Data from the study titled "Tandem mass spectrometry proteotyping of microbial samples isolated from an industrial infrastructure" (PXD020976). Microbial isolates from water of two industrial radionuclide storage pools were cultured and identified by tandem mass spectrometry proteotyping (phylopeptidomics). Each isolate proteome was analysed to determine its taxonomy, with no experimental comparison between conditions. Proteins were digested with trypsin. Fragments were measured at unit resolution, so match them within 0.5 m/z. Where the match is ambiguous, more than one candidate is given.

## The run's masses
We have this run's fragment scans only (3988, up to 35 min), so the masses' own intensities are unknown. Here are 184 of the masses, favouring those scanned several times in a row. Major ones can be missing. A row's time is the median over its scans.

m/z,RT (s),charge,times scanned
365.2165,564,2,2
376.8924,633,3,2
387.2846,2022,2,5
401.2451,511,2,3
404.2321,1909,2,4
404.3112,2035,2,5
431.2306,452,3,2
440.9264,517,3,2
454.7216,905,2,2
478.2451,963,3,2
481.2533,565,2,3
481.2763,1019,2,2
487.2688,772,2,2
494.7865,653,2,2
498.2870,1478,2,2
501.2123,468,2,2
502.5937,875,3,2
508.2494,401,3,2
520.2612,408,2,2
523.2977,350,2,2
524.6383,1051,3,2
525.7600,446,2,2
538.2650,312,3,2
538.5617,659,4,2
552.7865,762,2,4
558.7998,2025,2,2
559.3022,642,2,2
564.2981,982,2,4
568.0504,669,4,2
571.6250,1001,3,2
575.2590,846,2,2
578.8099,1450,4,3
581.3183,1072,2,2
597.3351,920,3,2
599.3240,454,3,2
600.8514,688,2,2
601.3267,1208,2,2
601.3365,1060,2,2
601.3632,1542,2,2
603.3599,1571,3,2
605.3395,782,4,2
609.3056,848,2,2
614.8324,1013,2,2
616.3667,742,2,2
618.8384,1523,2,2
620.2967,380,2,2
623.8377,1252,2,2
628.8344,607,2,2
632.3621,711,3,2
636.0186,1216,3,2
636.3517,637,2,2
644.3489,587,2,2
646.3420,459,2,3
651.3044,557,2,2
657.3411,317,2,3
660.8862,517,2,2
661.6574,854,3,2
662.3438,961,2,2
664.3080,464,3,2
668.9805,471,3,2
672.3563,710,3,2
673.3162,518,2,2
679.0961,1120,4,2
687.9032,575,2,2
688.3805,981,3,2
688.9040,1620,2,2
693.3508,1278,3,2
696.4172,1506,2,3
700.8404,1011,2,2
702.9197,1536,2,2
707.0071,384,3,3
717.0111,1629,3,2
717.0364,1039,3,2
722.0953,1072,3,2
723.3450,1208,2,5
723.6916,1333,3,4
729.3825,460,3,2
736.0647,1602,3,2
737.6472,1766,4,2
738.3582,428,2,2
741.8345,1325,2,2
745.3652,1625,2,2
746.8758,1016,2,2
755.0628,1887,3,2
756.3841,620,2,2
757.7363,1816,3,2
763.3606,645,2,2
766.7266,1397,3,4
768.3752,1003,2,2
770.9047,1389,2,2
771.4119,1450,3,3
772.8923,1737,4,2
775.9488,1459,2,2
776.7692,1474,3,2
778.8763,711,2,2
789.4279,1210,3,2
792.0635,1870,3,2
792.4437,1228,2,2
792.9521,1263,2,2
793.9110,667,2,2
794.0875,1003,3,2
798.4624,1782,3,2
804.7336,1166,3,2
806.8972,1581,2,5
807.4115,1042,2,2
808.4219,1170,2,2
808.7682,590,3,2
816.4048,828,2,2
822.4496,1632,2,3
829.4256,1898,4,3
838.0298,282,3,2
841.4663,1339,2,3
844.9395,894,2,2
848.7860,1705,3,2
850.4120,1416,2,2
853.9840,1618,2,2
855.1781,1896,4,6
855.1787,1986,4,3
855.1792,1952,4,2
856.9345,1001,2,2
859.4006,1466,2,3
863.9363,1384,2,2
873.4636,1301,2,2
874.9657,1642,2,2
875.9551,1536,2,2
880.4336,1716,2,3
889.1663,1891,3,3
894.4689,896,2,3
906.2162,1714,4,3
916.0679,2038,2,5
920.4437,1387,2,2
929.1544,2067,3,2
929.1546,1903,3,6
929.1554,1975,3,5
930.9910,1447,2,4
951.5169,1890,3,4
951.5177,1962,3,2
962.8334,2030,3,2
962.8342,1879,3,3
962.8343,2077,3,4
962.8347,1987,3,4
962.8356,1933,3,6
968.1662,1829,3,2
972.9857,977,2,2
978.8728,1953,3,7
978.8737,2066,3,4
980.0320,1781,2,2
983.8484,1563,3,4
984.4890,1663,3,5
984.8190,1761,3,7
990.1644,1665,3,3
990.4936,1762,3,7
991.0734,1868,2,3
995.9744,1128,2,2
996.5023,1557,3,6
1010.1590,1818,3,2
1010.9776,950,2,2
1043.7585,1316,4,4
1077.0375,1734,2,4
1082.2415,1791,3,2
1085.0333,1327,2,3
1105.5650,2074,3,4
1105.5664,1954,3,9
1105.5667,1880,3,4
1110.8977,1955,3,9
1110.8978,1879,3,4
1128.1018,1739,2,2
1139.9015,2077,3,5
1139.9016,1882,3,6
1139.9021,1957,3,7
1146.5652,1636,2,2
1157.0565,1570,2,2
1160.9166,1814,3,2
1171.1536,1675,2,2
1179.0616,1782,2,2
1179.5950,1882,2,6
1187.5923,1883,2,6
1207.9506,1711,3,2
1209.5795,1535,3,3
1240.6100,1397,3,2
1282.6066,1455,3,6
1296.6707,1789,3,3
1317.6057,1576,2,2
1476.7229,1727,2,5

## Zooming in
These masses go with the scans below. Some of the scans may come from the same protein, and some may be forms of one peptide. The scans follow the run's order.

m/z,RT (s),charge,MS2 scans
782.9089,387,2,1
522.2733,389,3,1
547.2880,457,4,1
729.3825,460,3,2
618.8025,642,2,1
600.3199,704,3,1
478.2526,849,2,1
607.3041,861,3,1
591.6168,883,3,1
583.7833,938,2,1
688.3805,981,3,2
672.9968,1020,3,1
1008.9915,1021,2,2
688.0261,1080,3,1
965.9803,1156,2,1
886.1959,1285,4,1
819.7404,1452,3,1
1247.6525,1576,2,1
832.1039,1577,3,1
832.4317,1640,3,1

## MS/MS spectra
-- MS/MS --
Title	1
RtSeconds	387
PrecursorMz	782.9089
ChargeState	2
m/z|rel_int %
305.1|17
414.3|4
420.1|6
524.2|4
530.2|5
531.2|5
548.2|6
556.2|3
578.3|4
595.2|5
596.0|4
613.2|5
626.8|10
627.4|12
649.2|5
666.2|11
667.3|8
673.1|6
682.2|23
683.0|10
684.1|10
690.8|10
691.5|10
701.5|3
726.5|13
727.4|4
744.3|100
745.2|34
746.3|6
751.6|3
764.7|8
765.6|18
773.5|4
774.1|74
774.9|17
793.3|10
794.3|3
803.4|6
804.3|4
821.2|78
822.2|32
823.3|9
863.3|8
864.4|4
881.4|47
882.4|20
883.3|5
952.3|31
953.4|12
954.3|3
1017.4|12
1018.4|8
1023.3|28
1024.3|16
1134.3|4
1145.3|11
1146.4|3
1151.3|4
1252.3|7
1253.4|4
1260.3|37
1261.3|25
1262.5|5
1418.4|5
Proposed peptides: {"LAQTQAAHPVQDGTK": "high, 99%"}
Protein: Outer membrane protein assembly factor BamC (bamC, A0A2P4RJL2, Ralstonia pickettii)
Peak identities: 305.1 y3, 414.3 b4, 420.1 y4, 524.2 b5-H2O, 530.2 y5-H2O, 531.2 y5-NH3, 548.2 y5, 595.2 b6-H2O, 613.2 b6, 626.8 y12++, 666.2 b7-H2O, 690.8 y13++, 726.5 y14++, 744.3 y7, 745.2 y7 iso1, 774.1 precursor-H2O++, 793.3 a8, 803.4 b8-H2O, 821.2 b8, 822.2 b8 iso1, 863.3 y8-H2O, 881.4 y8, 882.4 y8 iso1, 952.3 y9, 953.4 y9 iso1, 1017.4 b10, 1018.4 b10 iso1, 1023.3 y10, 1024.3 y10 iso1, 1134.3 y11-NH3, 1145.3 b11, 1146.4 b11 iso1, 1151.3 y11, 1252.3 y12, 1253.4 y12 iso1, 1260.3 b12, 1261.3 b12 iso1, 1418.4 b14

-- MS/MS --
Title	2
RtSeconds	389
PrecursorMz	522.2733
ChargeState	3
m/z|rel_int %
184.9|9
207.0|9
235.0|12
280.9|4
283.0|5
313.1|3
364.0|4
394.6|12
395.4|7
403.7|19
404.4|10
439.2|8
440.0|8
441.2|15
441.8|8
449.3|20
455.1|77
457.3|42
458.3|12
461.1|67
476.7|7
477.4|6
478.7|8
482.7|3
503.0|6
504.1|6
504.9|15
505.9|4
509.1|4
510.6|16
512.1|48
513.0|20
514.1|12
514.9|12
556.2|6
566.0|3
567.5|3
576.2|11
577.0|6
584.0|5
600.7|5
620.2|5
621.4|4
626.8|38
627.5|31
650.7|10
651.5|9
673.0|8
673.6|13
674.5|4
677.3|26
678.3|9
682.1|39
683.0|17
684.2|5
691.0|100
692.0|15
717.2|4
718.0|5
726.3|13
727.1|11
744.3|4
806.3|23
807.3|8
Same neutral mass as scan 1, in a different charge state and at about the same time. Shared peaks include scan 1's y7, y12++ and y13++.
Proposed peptides: {"LAQTQAAHPVQDGTK": "high, 99%"}
Protein: Outer membrane protein assembly factor BamC (bamC, A0A2P4RJL2, Ralstonia pickettii)
Peak identities: 184.9 b2, 313.1 b3, 441.2 y8++, 461.1 y13+++, 476.7 y9++, 512.1 y10++, 576.2 y11++, 626.8 y12++, 684.2 b7, 691.0 y13++, 726.3 y14++ or y7-H2O, 744.3 y7

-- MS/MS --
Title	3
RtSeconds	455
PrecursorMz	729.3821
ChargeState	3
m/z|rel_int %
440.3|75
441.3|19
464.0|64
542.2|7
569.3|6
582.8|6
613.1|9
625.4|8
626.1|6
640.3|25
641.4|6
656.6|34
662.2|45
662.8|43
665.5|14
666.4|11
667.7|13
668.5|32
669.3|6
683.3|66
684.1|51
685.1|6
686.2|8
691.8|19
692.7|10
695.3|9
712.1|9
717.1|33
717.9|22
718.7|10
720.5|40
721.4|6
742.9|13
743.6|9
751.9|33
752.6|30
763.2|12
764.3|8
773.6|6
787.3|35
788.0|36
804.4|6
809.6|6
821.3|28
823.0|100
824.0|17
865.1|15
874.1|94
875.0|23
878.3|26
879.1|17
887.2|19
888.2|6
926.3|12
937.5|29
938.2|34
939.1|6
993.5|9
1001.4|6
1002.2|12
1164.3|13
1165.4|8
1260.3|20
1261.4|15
Against scan 1, this peptide measures about 621.32 Da heavier. Shared peaks include scan 1's b6 and b8. Moved by the same mass, divided by the ion's charge: that scan's y3 to 926.3 (y9 here), y12++ to 937.5 (y18++ here), y13++ to 1001.4 (y19++ here).
Proposed peptides: {"LAQTQAAHPVQDGTKAEPAPR": "high, 99%"}
Protein: Outer membrane protein assembly factor BamC (bamC, A0A2P4RJL2, Ralstonia pickettii)
Peak identities: 440.3 y4, 441.3 y4 iso1, 464.0 y9++, 542.2 b5, 569.3 y5, 613.1 b6, 625.4 y18+++, 640.3 y6, 641.4 y6 iso1, 683.3 y13++, 684.1 b7, 685.1 b7 iso1, 691.8 y20+++, 742.9 y14-H2O++, 751.9 y14++, 787.3 y15++, 804.4 b8-NH3, 809.6 b16++, 821.3 b8, 823.0 y16++, 865.1 b17-H2O++, 874.1 b17++, 887.2 y17++, 926.3 y9, 937.5 y18++, 1001.4 y19++

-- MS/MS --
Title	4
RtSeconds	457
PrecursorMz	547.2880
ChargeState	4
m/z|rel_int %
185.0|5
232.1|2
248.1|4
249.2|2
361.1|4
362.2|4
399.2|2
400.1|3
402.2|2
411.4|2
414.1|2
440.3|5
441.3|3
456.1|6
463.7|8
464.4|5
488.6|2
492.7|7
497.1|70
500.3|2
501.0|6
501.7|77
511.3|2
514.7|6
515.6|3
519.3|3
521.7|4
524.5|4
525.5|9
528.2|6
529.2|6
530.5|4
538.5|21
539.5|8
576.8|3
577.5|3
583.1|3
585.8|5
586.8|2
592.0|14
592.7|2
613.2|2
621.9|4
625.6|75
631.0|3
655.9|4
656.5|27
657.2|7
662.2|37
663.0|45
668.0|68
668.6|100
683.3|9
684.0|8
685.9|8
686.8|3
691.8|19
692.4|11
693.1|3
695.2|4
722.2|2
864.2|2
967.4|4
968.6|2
Same neutral mass as scan 3, at another charge and at about the same time. The peaks in common include scan 3's y4, y9++, y13++, y18+++ and y20+++.
Proposed peptides: {"LAQTQAAHPVQDGTKAEPAPR": "high, 99%"}
Protein: Outer membrane protein assembly factor BamC (bamC, A0A2P4RJL2, Ralstonia pickettii)
Peak identities: 185.0 b2, 414.1 b4, 440.3 y4, 463.7 y9++, 501.7 y14+++, 525.5 y15+++ or b5-NH3, 592.0 y17+++, 625.6 y18+++, 631.0 b12++, 656.5 a7, 668.0 y19+++, 683.3 y13++, 691.8 y20+++

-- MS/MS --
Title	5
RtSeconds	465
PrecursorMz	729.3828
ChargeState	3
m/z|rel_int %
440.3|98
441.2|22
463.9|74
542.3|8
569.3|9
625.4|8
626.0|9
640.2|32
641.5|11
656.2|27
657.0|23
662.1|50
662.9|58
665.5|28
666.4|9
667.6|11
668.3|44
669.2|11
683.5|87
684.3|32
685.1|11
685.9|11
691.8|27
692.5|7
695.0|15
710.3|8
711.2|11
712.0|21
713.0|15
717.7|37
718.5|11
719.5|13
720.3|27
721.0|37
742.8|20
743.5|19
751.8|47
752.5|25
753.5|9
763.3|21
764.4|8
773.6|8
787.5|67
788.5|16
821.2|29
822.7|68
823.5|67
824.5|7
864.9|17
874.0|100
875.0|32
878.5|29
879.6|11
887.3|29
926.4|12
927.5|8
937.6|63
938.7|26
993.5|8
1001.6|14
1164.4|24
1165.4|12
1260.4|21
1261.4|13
The same precursor as scan 3 and at about the same time. The peaks in common include scan 3's y14++, y15++, y16++, y17++, y18++, y18+++, y19++ and y20+++.
Proposed peptides: {"LAQTQAAHPVQDGTKAEPAPR": "high, 99%"}
Protein: Outer membrane protein assembly factor BamC (bamC, A0A2P4RJL2, Ralstonia pickettii)
Peak identities: 440.3 y4, 441.2 y4 iso1, 463.9 y9++, 542.3 b5, 569.3 y5, 625.4 y18+++, 640.2 y6, 668.3 y19+++, 683.5 y13++, 691.8 y20+++, 710.3 b14++, 751.8 y14++, 773.6 b15++, 787.5 y15++, 821.2 b8, 822.7 y16++, 864.9 b17-H2O++, 874.0 b17++, 887.3 y17++, 926.4 y9, 927.5 y9 iso1, 937.6 y18++, 1001.6 y19++, 1260.4 b12, 1261.4 b12 iso1

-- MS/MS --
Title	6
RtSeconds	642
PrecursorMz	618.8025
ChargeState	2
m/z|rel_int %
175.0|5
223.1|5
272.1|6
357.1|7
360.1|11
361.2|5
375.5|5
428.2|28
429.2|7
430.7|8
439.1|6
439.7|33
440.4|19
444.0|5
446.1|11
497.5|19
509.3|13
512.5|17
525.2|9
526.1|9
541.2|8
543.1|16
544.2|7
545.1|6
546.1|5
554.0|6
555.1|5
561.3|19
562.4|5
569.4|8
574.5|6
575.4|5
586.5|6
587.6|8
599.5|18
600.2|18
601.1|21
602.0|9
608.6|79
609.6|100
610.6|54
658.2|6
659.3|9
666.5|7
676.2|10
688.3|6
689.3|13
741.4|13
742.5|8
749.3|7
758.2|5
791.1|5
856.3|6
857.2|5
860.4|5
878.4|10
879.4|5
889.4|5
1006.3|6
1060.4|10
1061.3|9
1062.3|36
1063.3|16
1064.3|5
Proposed peptides: {"VNFTVDDRDR": "high, 99%"}
Protein: Outer membrane protein assembly factor BamC (bamC, A0A2P4RJL2, Ralstonia pickettii)
Peak identities: 175.0 y1, 272.1 y2-H2O, 428.2 y3-H2O, 444.0 b4-H2O, 446.1 y3, 512.5 y8++, 543.1 y4-H2O or b5-H2O, 561.3 b5 or y4, 569.4 y9++, 609.6 precursor-H2O++, 659.3 b6-NH3 or y5-NH3, 676.2 y5 or b6, 758.2 y6-NH3, 791.1 b7, 1006.3 y8-NH3, 1062.3 b9, 1063.3 b9 iso1

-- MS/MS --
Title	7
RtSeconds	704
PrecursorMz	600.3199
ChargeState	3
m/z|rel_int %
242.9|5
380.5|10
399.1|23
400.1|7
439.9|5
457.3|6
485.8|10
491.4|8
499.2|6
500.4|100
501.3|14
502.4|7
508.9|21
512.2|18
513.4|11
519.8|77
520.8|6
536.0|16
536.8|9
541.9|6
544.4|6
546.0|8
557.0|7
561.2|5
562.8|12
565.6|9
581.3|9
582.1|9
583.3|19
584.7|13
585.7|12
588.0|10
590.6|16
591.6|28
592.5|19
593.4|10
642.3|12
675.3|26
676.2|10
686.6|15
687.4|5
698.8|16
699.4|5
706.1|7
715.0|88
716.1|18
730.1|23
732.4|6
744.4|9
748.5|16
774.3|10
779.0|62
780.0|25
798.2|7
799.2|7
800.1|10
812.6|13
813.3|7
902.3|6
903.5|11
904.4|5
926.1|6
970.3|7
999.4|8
Proposed peptides: {"IEKGPNGTVEVYISHR": "high, 99%"}
Protein: Outer membrane protein assembly factor BamC (bamC, A0A2P4RJL2, Ralstonia pickettii)
Peak identities: 242.9 b2, 399.1 y3, 400.1 y3 iso1, 512.2 y4, 519.8 y14+++, 562.8 b11++ or y15+++, 581.3 y10++, 675.3 y5, 676.2 y5 iso1, 686.6 y12++, 715.0 y13++, 744.4 b14++, 774.3 y6, 779.0 y14++, 903.5 y7, 904.4 y7 iso1

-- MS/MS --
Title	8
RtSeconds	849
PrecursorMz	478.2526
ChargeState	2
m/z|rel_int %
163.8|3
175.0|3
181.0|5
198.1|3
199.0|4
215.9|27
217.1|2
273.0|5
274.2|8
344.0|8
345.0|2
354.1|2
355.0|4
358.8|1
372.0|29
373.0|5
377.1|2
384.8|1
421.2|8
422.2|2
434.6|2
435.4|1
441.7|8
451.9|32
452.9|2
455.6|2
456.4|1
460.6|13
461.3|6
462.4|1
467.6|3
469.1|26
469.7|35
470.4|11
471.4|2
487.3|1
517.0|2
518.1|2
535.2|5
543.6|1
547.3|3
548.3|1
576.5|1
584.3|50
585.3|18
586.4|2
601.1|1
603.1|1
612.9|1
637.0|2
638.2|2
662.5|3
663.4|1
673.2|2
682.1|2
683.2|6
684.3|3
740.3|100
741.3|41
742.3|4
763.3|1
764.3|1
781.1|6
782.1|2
Proposed peptides: {"SQGVYFVR": "high, 99%"}
Protein: Outer membrane protein assembly factor BamC (bamC, A0A2P4RJL2, Ralstonia pickettii)
Peak identities: 175.0 y1, 198.1 b2-H2O, 199.0 b2-NH3, 215.9 b2, 273.0 b3, 274.2 y2, 354.1 b4-H2O, 355.0 b4-NH3, 372.0 b4, 373.0 b4 iso1, 421.2 y3, 422.2 y3 iso1, 434.6 y7++, 469.1 precursor-H2O++, 535.2 b5, 584.3 y4, 585.3 y4 iso1, 682.1 b6, 683.2 y5, 740.3 y6, 741.3 y6 iso1, 781.1 b7, 782.1 b7 iso1

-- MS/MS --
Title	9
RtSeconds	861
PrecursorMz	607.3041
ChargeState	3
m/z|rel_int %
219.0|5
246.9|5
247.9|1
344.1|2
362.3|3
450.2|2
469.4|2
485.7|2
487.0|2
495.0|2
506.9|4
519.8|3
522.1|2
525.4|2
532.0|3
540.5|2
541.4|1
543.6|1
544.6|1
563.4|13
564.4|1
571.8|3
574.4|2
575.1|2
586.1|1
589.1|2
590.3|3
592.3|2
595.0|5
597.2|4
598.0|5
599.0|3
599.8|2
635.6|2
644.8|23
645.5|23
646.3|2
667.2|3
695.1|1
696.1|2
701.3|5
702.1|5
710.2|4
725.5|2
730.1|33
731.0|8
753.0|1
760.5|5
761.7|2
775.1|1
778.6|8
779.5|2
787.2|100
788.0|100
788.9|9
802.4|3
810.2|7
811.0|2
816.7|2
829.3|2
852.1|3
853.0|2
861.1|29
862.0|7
Proposed peptides: {"VFDGLYSTSERDKFR": "high, 99%"}
Protein: Outer membrane protein assembly factor BamC (bamC, A0A2P4RJL2, Ralstonia pickettii)
Peak identities: 362.3 b3, 485.7 b9++, 563.4 y9++, 644.8 y10++, 730.1 y12++, 778.6 y13-H2O++, 787.2 y13++, 861.1 y14++

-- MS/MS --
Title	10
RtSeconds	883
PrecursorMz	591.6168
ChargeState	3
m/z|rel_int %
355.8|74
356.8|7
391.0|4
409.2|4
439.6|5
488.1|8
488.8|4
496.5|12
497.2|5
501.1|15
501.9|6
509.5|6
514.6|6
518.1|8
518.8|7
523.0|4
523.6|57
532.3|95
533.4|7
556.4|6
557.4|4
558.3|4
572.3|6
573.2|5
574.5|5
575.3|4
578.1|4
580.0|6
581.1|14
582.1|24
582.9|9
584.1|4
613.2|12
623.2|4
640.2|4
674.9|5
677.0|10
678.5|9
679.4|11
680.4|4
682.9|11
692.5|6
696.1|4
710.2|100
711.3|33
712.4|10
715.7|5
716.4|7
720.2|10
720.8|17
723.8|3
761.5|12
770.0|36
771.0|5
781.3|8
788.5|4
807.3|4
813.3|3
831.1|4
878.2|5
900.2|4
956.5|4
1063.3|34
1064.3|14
Proposed peptides: {"YADTRAEANAPGFFSR": "high, 99%"}
Protein: Outer membrane protein assembly factor BamC (bamC, A0A2P4RJL2, Ralstonia pickettii)
Peak identities: 355.8 y6++, 409.2 y3, 496.5 b9++, 523.6 b10-H2O++ or b10-NH3++, 532.3 b10++, 581.1 b11++, 613.2 y5, 682.9 b13++, 710.2 y6, 711.3 y6 iso1, 770.0 y14++, 781.3 y7, 807.3 b7, 1063.3 b10, 1064.3 b10 iso1

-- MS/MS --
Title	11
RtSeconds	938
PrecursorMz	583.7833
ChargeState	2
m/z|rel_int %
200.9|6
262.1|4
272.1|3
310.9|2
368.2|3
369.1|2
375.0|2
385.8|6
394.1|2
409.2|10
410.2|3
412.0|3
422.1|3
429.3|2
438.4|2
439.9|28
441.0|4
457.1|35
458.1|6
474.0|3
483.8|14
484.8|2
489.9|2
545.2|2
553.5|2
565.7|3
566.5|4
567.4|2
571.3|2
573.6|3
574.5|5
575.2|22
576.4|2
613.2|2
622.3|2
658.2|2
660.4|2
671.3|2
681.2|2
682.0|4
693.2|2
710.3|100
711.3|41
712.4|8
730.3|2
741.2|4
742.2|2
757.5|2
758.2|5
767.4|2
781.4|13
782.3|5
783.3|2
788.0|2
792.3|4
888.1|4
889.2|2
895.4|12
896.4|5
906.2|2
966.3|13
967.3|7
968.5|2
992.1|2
Compared with scan 10, the neutral mass is about 606.28 Da lighter. Shared peaks include that scan's y3, y5, y6 and y7. Shifted by that mass: that scan's b7 to 200.9 (b2 here), b10 to 457.1 (b5 here).
Proposed peptides: {"AEANAPGFFSR": "high, 99%"}
Protein: Outer membrane protein assembly factor BamC (bamC, A0A2P4RJL2, Ralstonia pickettii)
Peak identities: 200.9 b2, 262.1 y2, 272.1 b3, 368.2 b4-H2O, 409.2 y3, 410.2 y3 iso1, 457.1 b5, 458.1 b5 iso1, 483.8 y9++, 613.2 y5, 710.3 y6, 711.3 y6 iso1, 741.2 b8-NH3, 742.2 b8-NH3 iso1, 758.2 b8, 781.4 y7, 782.3 y7 iso1, 895.4 y8, 896.4 y8 iso1, 966.3 y9, 967.3 y9 iso1

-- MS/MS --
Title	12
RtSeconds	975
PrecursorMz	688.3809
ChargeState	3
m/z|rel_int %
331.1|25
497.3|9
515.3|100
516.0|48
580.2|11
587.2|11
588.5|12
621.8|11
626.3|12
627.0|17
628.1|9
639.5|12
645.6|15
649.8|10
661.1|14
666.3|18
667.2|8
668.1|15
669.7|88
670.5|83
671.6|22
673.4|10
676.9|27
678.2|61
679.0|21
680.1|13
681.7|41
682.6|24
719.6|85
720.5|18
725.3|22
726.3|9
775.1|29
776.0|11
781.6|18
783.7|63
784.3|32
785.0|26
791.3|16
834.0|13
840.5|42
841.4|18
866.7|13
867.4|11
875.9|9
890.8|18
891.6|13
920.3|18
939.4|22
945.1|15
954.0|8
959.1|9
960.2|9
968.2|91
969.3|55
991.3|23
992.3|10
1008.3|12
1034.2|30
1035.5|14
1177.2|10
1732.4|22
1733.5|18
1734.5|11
Proposed peptides: {"KGPTLEVPPDLTGIQADRR": "high, 99%"}
Protein: Outer membrane protein assembly factor BamC (bamC, A0A2P4RJL2, Ralstonia pickettii)
Peak identities: 331.1 y2, 497.3 b5, 515.3 y9++, 626.3 b6, 645.6 y18+++, 669.7 y12++, 719.6 y13++, 725.3 b7, 726.3 b7 iso1, 783.7 y14++, 840.5 y15++, 866.7 b17++, 890.8 y16++, 939.4 y17++, 945.1 b18++, 968.2 y18++, 1034.2 b10

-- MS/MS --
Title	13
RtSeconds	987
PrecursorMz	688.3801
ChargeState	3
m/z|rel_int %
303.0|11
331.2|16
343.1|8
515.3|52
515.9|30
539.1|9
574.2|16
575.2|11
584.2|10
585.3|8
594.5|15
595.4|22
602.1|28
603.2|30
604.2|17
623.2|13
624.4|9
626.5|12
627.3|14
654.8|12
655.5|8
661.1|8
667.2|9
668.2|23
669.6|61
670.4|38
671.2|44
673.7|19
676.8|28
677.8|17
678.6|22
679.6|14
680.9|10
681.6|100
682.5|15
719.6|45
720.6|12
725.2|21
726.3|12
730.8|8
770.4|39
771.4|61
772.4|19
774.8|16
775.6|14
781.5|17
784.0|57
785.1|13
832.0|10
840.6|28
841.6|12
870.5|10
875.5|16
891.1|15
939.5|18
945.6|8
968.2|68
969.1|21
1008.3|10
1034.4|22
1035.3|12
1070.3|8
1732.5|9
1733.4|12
The same precursor as scan 12 and at about the same time. The peaks in common include that scan's y9++, y12++, y13++, y14++, y15++, y16++, y17++ and y18++.
Proposed peptides: {"KGPTLEVPPDLTGIQADRR": "high, 99%"}
Protein: Outer membrane protein assembly factor BamC (bamC, A0A2P4RJL2, Ralstonia pickettii)
Peak identities: 331.2 y2, 515.3 y9++, 574.2 b11++, 594.5 y16+++, 626.5 b6, 627.3 y5-H2O, 661.1 y12-H2O++, 669.6 y12++, 719.6 y13++, 725.2 b7, 726.3 b7 iso1, 784.0 y14++, 840.6 y15++, 891.1 y16++, 939.5 y17++, 968.2 y18++, 1034.4 b10, 1035.3 b10 iso1

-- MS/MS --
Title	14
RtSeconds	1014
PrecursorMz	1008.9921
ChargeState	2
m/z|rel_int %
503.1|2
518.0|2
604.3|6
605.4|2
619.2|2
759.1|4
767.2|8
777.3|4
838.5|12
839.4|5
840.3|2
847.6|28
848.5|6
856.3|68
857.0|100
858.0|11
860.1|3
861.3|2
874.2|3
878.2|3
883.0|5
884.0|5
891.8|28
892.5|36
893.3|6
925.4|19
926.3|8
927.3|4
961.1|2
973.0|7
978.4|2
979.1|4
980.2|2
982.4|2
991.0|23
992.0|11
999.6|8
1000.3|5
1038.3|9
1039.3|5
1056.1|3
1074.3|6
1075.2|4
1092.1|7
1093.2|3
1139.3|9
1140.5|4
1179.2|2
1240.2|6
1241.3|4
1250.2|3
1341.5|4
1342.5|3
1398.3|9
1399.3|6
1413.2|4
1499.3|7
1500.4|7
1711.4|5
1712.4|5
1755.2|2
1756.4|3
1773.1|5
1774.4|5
Proposed peptides: {"YAAPDTGTTTLSAYTSTAPK": "high, 99%"}
Protein: Outer membrane protein assembly factor BamC (bamC, A0A2P4RJL2, Ralstonia pickettii)
Peak identities: 503.1 y5, 518.0 b5, 619.2 b6, 759.1 b8-H2O, 767.2 y7, 777.3 b8, 838.5 y8, 839.4 y8 iso1, 847.6 y17-H2O++ or y17-NH3++, 856.3 y17++, 860.1 b9-H2O, 878.2 b9, 891.8 y18++, 925.4 y9, 926.3 y9 iso1, 961.1 b10-H2O, 979.1 b10, 980.2 b10 iso1, 999.6 precursor-H2O++, 1038.3 y10, 1039.3 y10 iso1, 1074.3 b11-H2O, 1075.2 b11-H2O iso1, 1092.1 b11, 1093.2 b11 iso1, 1139.3 y11, 1140.5 y11 iso1, 1179.2 b12, 1240.2 y12, 1241.3 y12 iso1, 1250.2 b13, 1341.5 y13, 1342.5 y13 iso1, 1398.3 y14, 1399.3 y14 iso1

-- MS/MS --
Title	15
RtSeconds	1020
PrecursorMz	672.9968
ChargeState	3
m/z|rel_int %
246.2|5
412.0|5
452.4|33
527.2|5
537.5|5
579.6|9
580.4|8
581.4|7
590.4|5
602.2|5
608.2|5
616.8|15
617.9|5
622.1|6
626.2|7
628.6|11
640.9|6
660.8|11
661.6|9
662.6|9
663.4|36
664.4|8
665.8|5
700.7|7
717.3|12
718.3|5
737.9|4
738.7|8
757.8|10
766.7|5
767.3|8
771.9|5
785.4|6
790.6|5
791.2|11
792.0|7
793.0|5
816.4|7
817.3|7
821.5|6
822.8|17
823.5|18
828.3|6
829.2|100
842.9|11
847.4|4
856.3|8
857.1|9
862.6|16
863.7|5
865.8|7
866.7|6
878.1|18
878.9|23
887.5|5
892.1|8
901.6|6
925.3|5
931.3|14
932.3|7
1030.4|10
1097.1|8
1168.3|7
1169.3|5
The same neutral mass as scan 14, in a different charge state and at about the same time. Shared peaks include scan 14's y7, y9, y17++ and y18++.
Proposed peptides: {"YAAPDTGTTTLSAYTSTAPK": "fairly high, 90%"}
Protein: Outer membrane protein assembly factor BamC (bamC, A0A2P4RJL2, Ralstonia pickettii)
Peak identities: 590.4 b12++, 616.8 b13-H2O++, 662.6 y13-H2O++, 757.8 b15++, 767.3 y7, 821.5 y8-NH3, 842.9 b17-H2O++, 856.3 y17++, 887.5 b18++, 892.1 y18++, 925.3 y9

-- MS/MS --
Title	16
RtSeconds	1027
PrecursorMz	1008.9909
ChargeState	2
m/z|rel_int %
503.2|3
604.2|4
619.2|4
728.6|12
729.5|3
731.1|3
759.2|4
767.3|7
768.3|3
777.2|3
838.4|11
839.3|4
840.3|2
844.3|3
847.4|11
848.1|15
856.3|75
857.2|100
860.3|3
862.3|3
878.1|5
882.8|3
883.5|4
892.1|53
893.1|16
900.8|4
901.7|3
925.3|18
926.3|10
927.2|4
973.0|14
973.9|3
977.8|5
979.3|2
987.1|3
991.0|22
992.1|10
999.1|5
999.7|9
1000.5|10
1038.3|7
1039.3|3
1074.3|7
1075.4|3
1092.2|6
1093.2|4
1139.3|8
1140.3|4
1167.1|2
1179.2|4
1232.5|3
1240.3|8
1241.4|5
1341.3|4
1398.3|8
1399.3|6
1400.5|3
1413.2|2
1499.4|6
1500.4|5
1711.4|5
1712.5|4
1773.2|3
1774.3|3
The same neutral mass as scan 15, in a different charge state and at about the same time. Recurring here: scan 15's y7, y9, y17++ and y18++.
Proposed peptides: {"YAAPDTGTTTLSAYTSTAPK": "high, 99%"}
Protein: Outer membrane protein assembly factor BamC (bamC, A0A2P4RJL2, Ralstonia pickettii)
Peak identities: 503.2 y5, 604.2 y6, 619.2 b6, 759.2 b8-H2O, 767.3 y7, 768.3 y7 iso1, 777.2 b8, 838.4 y8, 839.3 y8 iso1, 847.4 y17-H2O++, 856.3 y17++, 860.3 b9-H2O, 878.1 b9, 892.1 y18++, 925.3 y9, 926.3 y9 iso1, 979.3 b10, 999.7 precursor-H2O++, 1038.3 y10, 1039.3 y10 iso1, 1074.3 b11-H2O, 1075.4 b11-H2O iso1, 1092.2 b11, 1093.2 b11 iso1, 1139.3 y11, 1140.3 y11 iso1, 1179.2 b12, 1240.3 y12, 1241.4 y12 iso1, 1398.3 y14, 1399.3 y14 iso1, 1499.4 y15, 1500.4 y15 iso1

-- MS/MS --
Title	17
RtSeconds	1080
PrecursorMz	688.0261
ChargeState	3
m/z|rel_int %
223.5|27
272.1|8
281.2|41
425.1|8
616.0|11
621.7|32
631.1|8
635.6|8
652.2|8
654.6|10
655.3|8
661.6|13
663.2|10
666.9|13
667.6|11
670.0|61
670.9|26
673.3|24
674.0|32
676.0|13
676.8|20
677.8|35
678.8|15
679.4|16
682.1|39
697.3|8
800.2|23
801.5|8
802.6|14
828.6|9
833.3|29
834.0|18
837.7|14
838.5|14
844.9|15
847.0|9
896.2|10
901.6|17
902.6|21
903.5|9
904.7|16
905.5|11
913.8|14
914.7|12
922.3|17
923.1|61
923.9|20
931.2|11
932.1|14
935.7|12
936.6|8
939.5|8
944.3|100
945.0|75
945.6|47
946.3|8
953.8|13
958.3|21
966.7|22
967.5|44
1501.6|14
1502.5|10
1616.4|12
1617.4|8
Proposed peptides: no peptide assigned

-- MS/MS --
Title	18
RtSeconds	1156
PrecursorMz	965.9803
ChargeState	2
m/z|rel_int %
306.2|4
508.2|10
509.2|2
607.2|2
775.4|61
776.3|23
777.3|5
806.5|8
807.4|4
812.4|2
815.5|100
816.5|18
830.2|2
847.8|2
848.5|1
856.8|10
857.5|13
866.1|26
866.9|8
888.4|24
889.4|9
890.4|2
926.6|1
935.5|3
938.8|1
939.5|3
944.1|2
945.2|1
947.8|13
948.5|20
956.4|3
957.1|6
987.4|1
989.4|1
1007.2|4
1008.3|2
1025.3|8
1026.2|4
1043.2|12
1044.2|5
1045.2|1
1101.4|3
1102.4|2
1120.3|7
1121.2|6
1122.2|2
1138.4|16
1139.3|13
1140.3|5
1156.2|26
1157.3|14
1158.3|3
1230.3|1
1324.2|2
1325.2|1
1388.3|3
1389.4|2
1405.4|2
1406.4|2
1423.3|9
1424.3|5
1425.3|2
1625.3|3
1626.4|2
Proposed peptides: {"VTTPGSGTENVLPAVSDMR": "high, 99%"}
Protein: Outer membrane protein assembly factor BamC (bamC, A0A2P4RJL2, Ralstonia pickettii)
Peak identities: 306.2 y2, 508.2 y4, 509.2 y4 iso1, 607.2 y5, 775.4 y7, 776.3 y7 iso1, 815.5 y16++, 830.2 b9, 856.8 y17-H2O++, 866.1 y17++, 888.4 y8, 889.4 y8 iso1, 944.1 b10, 945.2 b10 iso1, 1025.3 b11-H2O, 1043.2 b11, 1044.2 b11 iso1, 1101.4 y10, 1102.4 y10 iso1, 1138.4 b12-H2O, 1139.3 b12-H2O iso1, 1156.2 b12, 1157.3 b12 iso1

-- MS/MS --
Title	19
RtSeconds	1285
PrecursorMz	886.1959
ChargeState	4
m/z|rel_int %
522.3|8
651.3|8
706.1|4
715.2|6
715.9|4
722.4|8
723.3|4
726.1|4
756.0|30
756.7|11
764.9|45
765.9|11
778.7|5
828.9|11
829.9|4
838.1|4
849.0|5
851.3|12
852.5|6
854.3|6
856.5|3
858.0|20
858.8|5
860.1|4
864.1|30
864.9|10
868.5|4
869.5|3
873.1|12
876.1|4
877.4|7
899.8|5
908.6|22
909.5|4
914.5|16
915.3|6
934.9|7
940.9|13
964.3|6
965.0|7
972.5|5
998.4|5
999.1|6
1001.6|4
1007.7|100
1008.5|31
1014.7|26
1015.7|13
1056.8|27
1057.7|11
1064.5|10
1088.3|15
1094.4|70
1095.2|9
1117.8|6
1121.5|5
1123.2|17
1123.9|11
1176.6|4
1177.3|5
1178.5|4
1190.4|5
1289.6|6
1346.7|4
Proposed peptides: {"GAQEQLVGSSKDQTVWTPRPADPELEAEFLSR": "fairly high, 90%"}
Protein: Outer membrane protein assembly factor BamC (bamC, A0A2P4RJL2, Ralstonia pickettii)
Peak identities: 522.3 y4, 651.3 y5, 722.4 y6, 723.3 y6 iso1, 764.9 b15++, 851.3 y7, 858.0 b16++, 864.1 y15++, 908.6 b17++, 914.5 y16++, 940.9 b26+++, 1007.7 y17++, 1056.8 b29+++ or y18++, 1094.4 b30+++, 1176.6 b22++, 1289.6 b24++

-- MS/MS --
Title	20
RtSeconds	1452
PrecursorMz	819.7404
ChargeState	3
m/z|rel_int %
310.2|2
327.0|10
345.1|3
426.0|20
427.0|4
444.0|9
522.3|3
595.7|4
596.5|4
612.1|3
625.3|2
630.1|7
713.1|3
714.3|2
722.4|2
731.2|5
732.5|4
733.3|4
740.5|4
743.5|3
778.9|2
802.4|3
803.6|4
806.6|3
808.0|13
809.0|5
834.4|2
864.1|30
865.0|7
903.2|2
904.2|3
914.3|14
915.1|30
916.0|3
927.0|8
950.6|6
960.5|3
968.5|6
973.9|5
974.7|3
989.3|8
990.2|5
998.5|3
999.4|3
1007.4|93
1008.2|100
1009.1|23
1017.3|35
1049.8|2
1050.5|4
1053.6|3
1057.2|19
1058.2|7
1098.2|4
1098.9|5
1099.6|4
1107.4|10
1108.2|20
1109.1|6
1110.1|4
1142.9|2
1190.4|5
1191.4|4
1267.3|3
Against scan 19, the neutral mass is about 1084.56 Da lighter. Shared peaks include that scan's y4, y6, y15++, y16++ and y17++.
Proposed peptides: {"DQTVWTPRPADPELEAEFLSR": "high, 99%"}
Protein: Outer membrane protein assembly factor BamC (bamC, A0A2P4RJL2, Ralstonia pickettii)
Peak identities: 327.0 b3-H2O, 345.1 b3, 426.0 b4-H2O or y7++, 444.0 b4, 522.3 y4, 595.7 y10++, 630.1 b5, 722.4 y6, 731.2 b6, 864.1 y15++, 914.3 y16++, 968.5 b17++, 1007.4 y17++, 1057.2 y18++, 1107.4 y19++, 1190.4 y10, 1191.4 y10 iso1

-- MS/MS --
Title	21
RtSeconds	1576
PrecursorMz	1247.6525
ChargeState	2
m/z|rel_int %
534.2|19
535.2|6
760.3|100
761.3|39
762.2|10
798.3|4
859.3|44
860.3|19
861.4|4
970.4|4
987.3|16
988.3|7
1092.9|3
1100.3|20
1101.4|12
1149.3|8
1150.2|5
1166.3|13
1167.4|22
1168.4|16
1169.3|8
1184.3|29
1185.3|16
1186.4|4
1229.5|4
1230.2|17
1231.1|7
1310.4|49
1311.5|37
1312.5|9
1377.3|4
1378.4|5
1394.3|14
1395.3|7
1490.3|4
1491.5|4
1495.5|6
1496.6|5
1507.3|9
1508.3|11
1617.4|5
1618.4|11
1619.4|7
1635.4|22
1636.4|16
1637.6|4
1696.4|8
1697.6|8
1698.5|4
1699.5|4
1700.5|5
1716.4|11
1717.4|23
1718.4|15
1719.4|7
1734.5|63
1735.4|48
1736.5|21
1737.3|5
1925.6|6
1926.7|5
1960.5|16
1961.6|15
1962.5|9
Proposed peptides: {"TGPSLLTQSNGQPILQVPEPFDR": "fairly high, 90%"}
Protein: Outer membrane protein assembly factor BamC (bamC, A0A2P4RJL2, Ralstonia pickettii)
Peak identities: 534.2 y4, 535.2 y4 iso1, 760.3 y6, 761.3 y6 iso1, 798.3 b8, 859.3 y7, 860.3 y7 iso1, 970.4 y8-NH3, 987.3 y8, 988.3 y8 iso1, 1100.3 y9, 1101.4 y9 iso1, 1166.3 b12-H2O, 1167.4 b12-NH3, 1168.4 b12-NH3 iso1, 1184.3 b12, 1185.3 b12 iso1, 1310.4 y11, 1311.5 y11 iso1, 1377.3 b14-NH3, 1378.4 b14-NH3 iso1, 1394.3 b14, 1395.3 b14 iso1, 1495.5 y13, 1496.6 y13 iso1, 1696.4 y15, 1697.6 y15 iso1, 1734.5 b17, 1735.4 b17 iso1, 1925.6 y17, 1926.7 y17 iso1

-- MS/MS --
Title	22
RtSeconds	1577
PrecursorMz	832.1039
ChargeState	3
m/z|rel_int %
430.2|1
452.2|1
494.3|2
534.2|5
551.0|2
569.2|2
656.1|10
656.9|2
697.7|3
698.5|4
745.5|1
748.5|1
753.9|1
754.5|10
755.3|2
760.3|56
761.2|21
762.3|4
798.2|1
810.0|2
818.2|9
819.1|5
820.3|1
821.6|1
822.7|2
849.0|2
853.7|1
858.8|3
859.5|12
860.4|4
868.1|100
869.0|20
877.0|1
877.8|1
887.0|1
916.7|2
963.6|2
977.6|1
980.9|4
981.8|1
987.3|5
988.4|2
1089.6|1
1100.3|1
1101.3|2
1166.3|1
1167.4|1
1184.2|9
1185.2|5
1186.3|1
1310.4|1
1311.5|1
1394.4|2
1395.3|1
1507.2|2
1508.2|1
Same neutral mass as scan 21, in a different charge state and at about the same time. Shared peaks include that scan's b12, b14, y4, y6 and y8.
Proposed peptides: {"TGPSLLTQSNGQPILQVPEPFDR": "fairly high, 90%"}
Protein: Outer membrane protein assembly factor BamC (bamC, A0A2P4RJL2, Ralstonia pickettii)
Peak identities: 534.2 y4, 569.2 b6, 656.1 y11++, 697.7 b14++, 754.5 b15++, 760.3 y6, 761.2 y6 iso1, 818.2 b16++, 858.8 b17-H2O++, 868.1 b17++, 980.9 b19++, 987.3 y8, 988.4 y8 iso1, 1184.2 b12, 1185.2 b12 iso1, 1394.4 b14, 1395.3 b14 iso1

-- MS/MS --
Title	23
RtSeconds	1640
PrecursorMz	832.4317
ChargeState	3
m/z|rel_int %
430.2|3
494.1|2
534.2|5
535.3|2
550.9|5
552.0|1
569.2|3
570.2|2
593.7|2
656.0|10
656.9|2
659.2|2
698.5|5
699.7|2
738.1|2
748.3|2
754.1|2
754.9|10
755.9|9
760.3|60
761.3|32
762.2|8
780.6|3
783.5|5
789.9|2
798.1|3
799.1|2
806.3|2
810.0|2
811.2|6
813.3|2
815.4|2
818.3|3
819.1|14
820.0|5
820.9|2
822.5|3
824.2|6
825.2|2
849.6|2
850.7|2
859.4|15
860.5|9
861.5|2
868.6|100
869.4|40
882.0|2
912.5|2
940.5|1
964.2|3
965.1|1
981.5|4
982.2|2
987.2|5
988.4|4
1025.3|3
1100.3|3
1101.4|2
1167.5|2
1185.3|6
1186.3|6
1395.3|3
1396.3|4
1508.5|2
Relative to scan 21, the neutral mass is about 0.98 Da heavier. Shared peaks include that scan's y4, y6, y7 and y8.
Proposed peptides: {"TGPSLLTQSN(+0.98)GQPILQVPEPFDR": "medium, 80%"}
Protein: Outer membrane protein assembly factor BamC (bamC, A0A2P4RJL2, Ralstonia pickettii), if the peptide is right
Peak identities: 430.2 y7++, 534.2 y4, 535.3 y4 iso1, 550.9 y9++, 569.2 b6, 656.0 y11++, 698.5 b14++, 754.9 b15++, 760.3 y6, 761.3 y6 iso1, 810.0 b16-H2O++, 819.1 b16++, 859.4 y7, 860.5 y7 iso1, 868.6 b17++, 964.2 y17++, 981.5 b19++, 987.2 y8, 1167.5 b12-H2O, 1185.3 b12

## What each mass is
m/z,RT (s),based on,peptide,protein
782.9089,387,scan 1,LAQTQAAHPVQDGTK,bamC
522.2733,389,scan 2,LAQTQAAHPVQDGTK,bamC
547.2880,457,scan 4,LAQTQAAHPVQDGTKAEPAPR,bamC
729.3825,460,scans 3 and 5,LAQTQAAHPVQDGTKAEPAPR,bamC
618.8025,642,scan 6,VNFTVDDRDR,bamC
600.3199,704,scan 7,IEKGPNGTVEVYISHR,bamC
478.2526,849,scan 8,SQGVYFVR,bamC
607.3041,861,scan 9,VFDGLYSTSERDKFR,bamC
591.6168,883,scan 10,YADTRAEANAPGFFSR,bamC
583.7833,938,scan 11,AEANAPGFFSR,bamC
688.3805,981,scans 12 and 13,KGPTLEVPPDLTGIQADRR,bamC
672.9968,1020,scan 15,YAAPDTGTTTLSAYTSTAPK,bamC
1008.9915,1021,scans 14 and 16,YAAPDTGTTTLSAYTSTAPK,bamC
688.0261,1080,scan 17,unknown,-
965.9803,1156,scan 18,VTTPGSGTENVLPAVSDMR,bamC
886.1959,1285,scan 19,GAQEQLVGSSKDQTVWTPRPADPELEAEFLSR,bamC
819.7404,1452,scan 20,DQTVWTPRPADPELEAEFLSR,bamC
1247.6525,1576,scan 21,TGPSLLTQSNGQPILQVPEPFDR,bamC
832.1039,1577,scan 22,TGPSLLTQSNGQPILQVPEPFDR,bamC
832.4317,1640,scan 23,TGPSLLTQSN(+0.98)GQPILQVPEPFDR (uncertain),"bamC, if the peptide is right"

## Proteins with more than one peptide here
- Scans 1, 2, 3, 4, 5, 6, 7, 8, 9, 10, 11, 12, 13, 14, 15, 16, 18, 19, 20, 21 and 22: 14 peptides of Outer membrane protein assembly factor BamC (bamC, A0A2P4RJL2, Ralstonia pickettii). These scans cover residues 50-107, 174-188, 191-238, 254-297 and 309-342 of its 398 residues. Scan 23 may belong here too.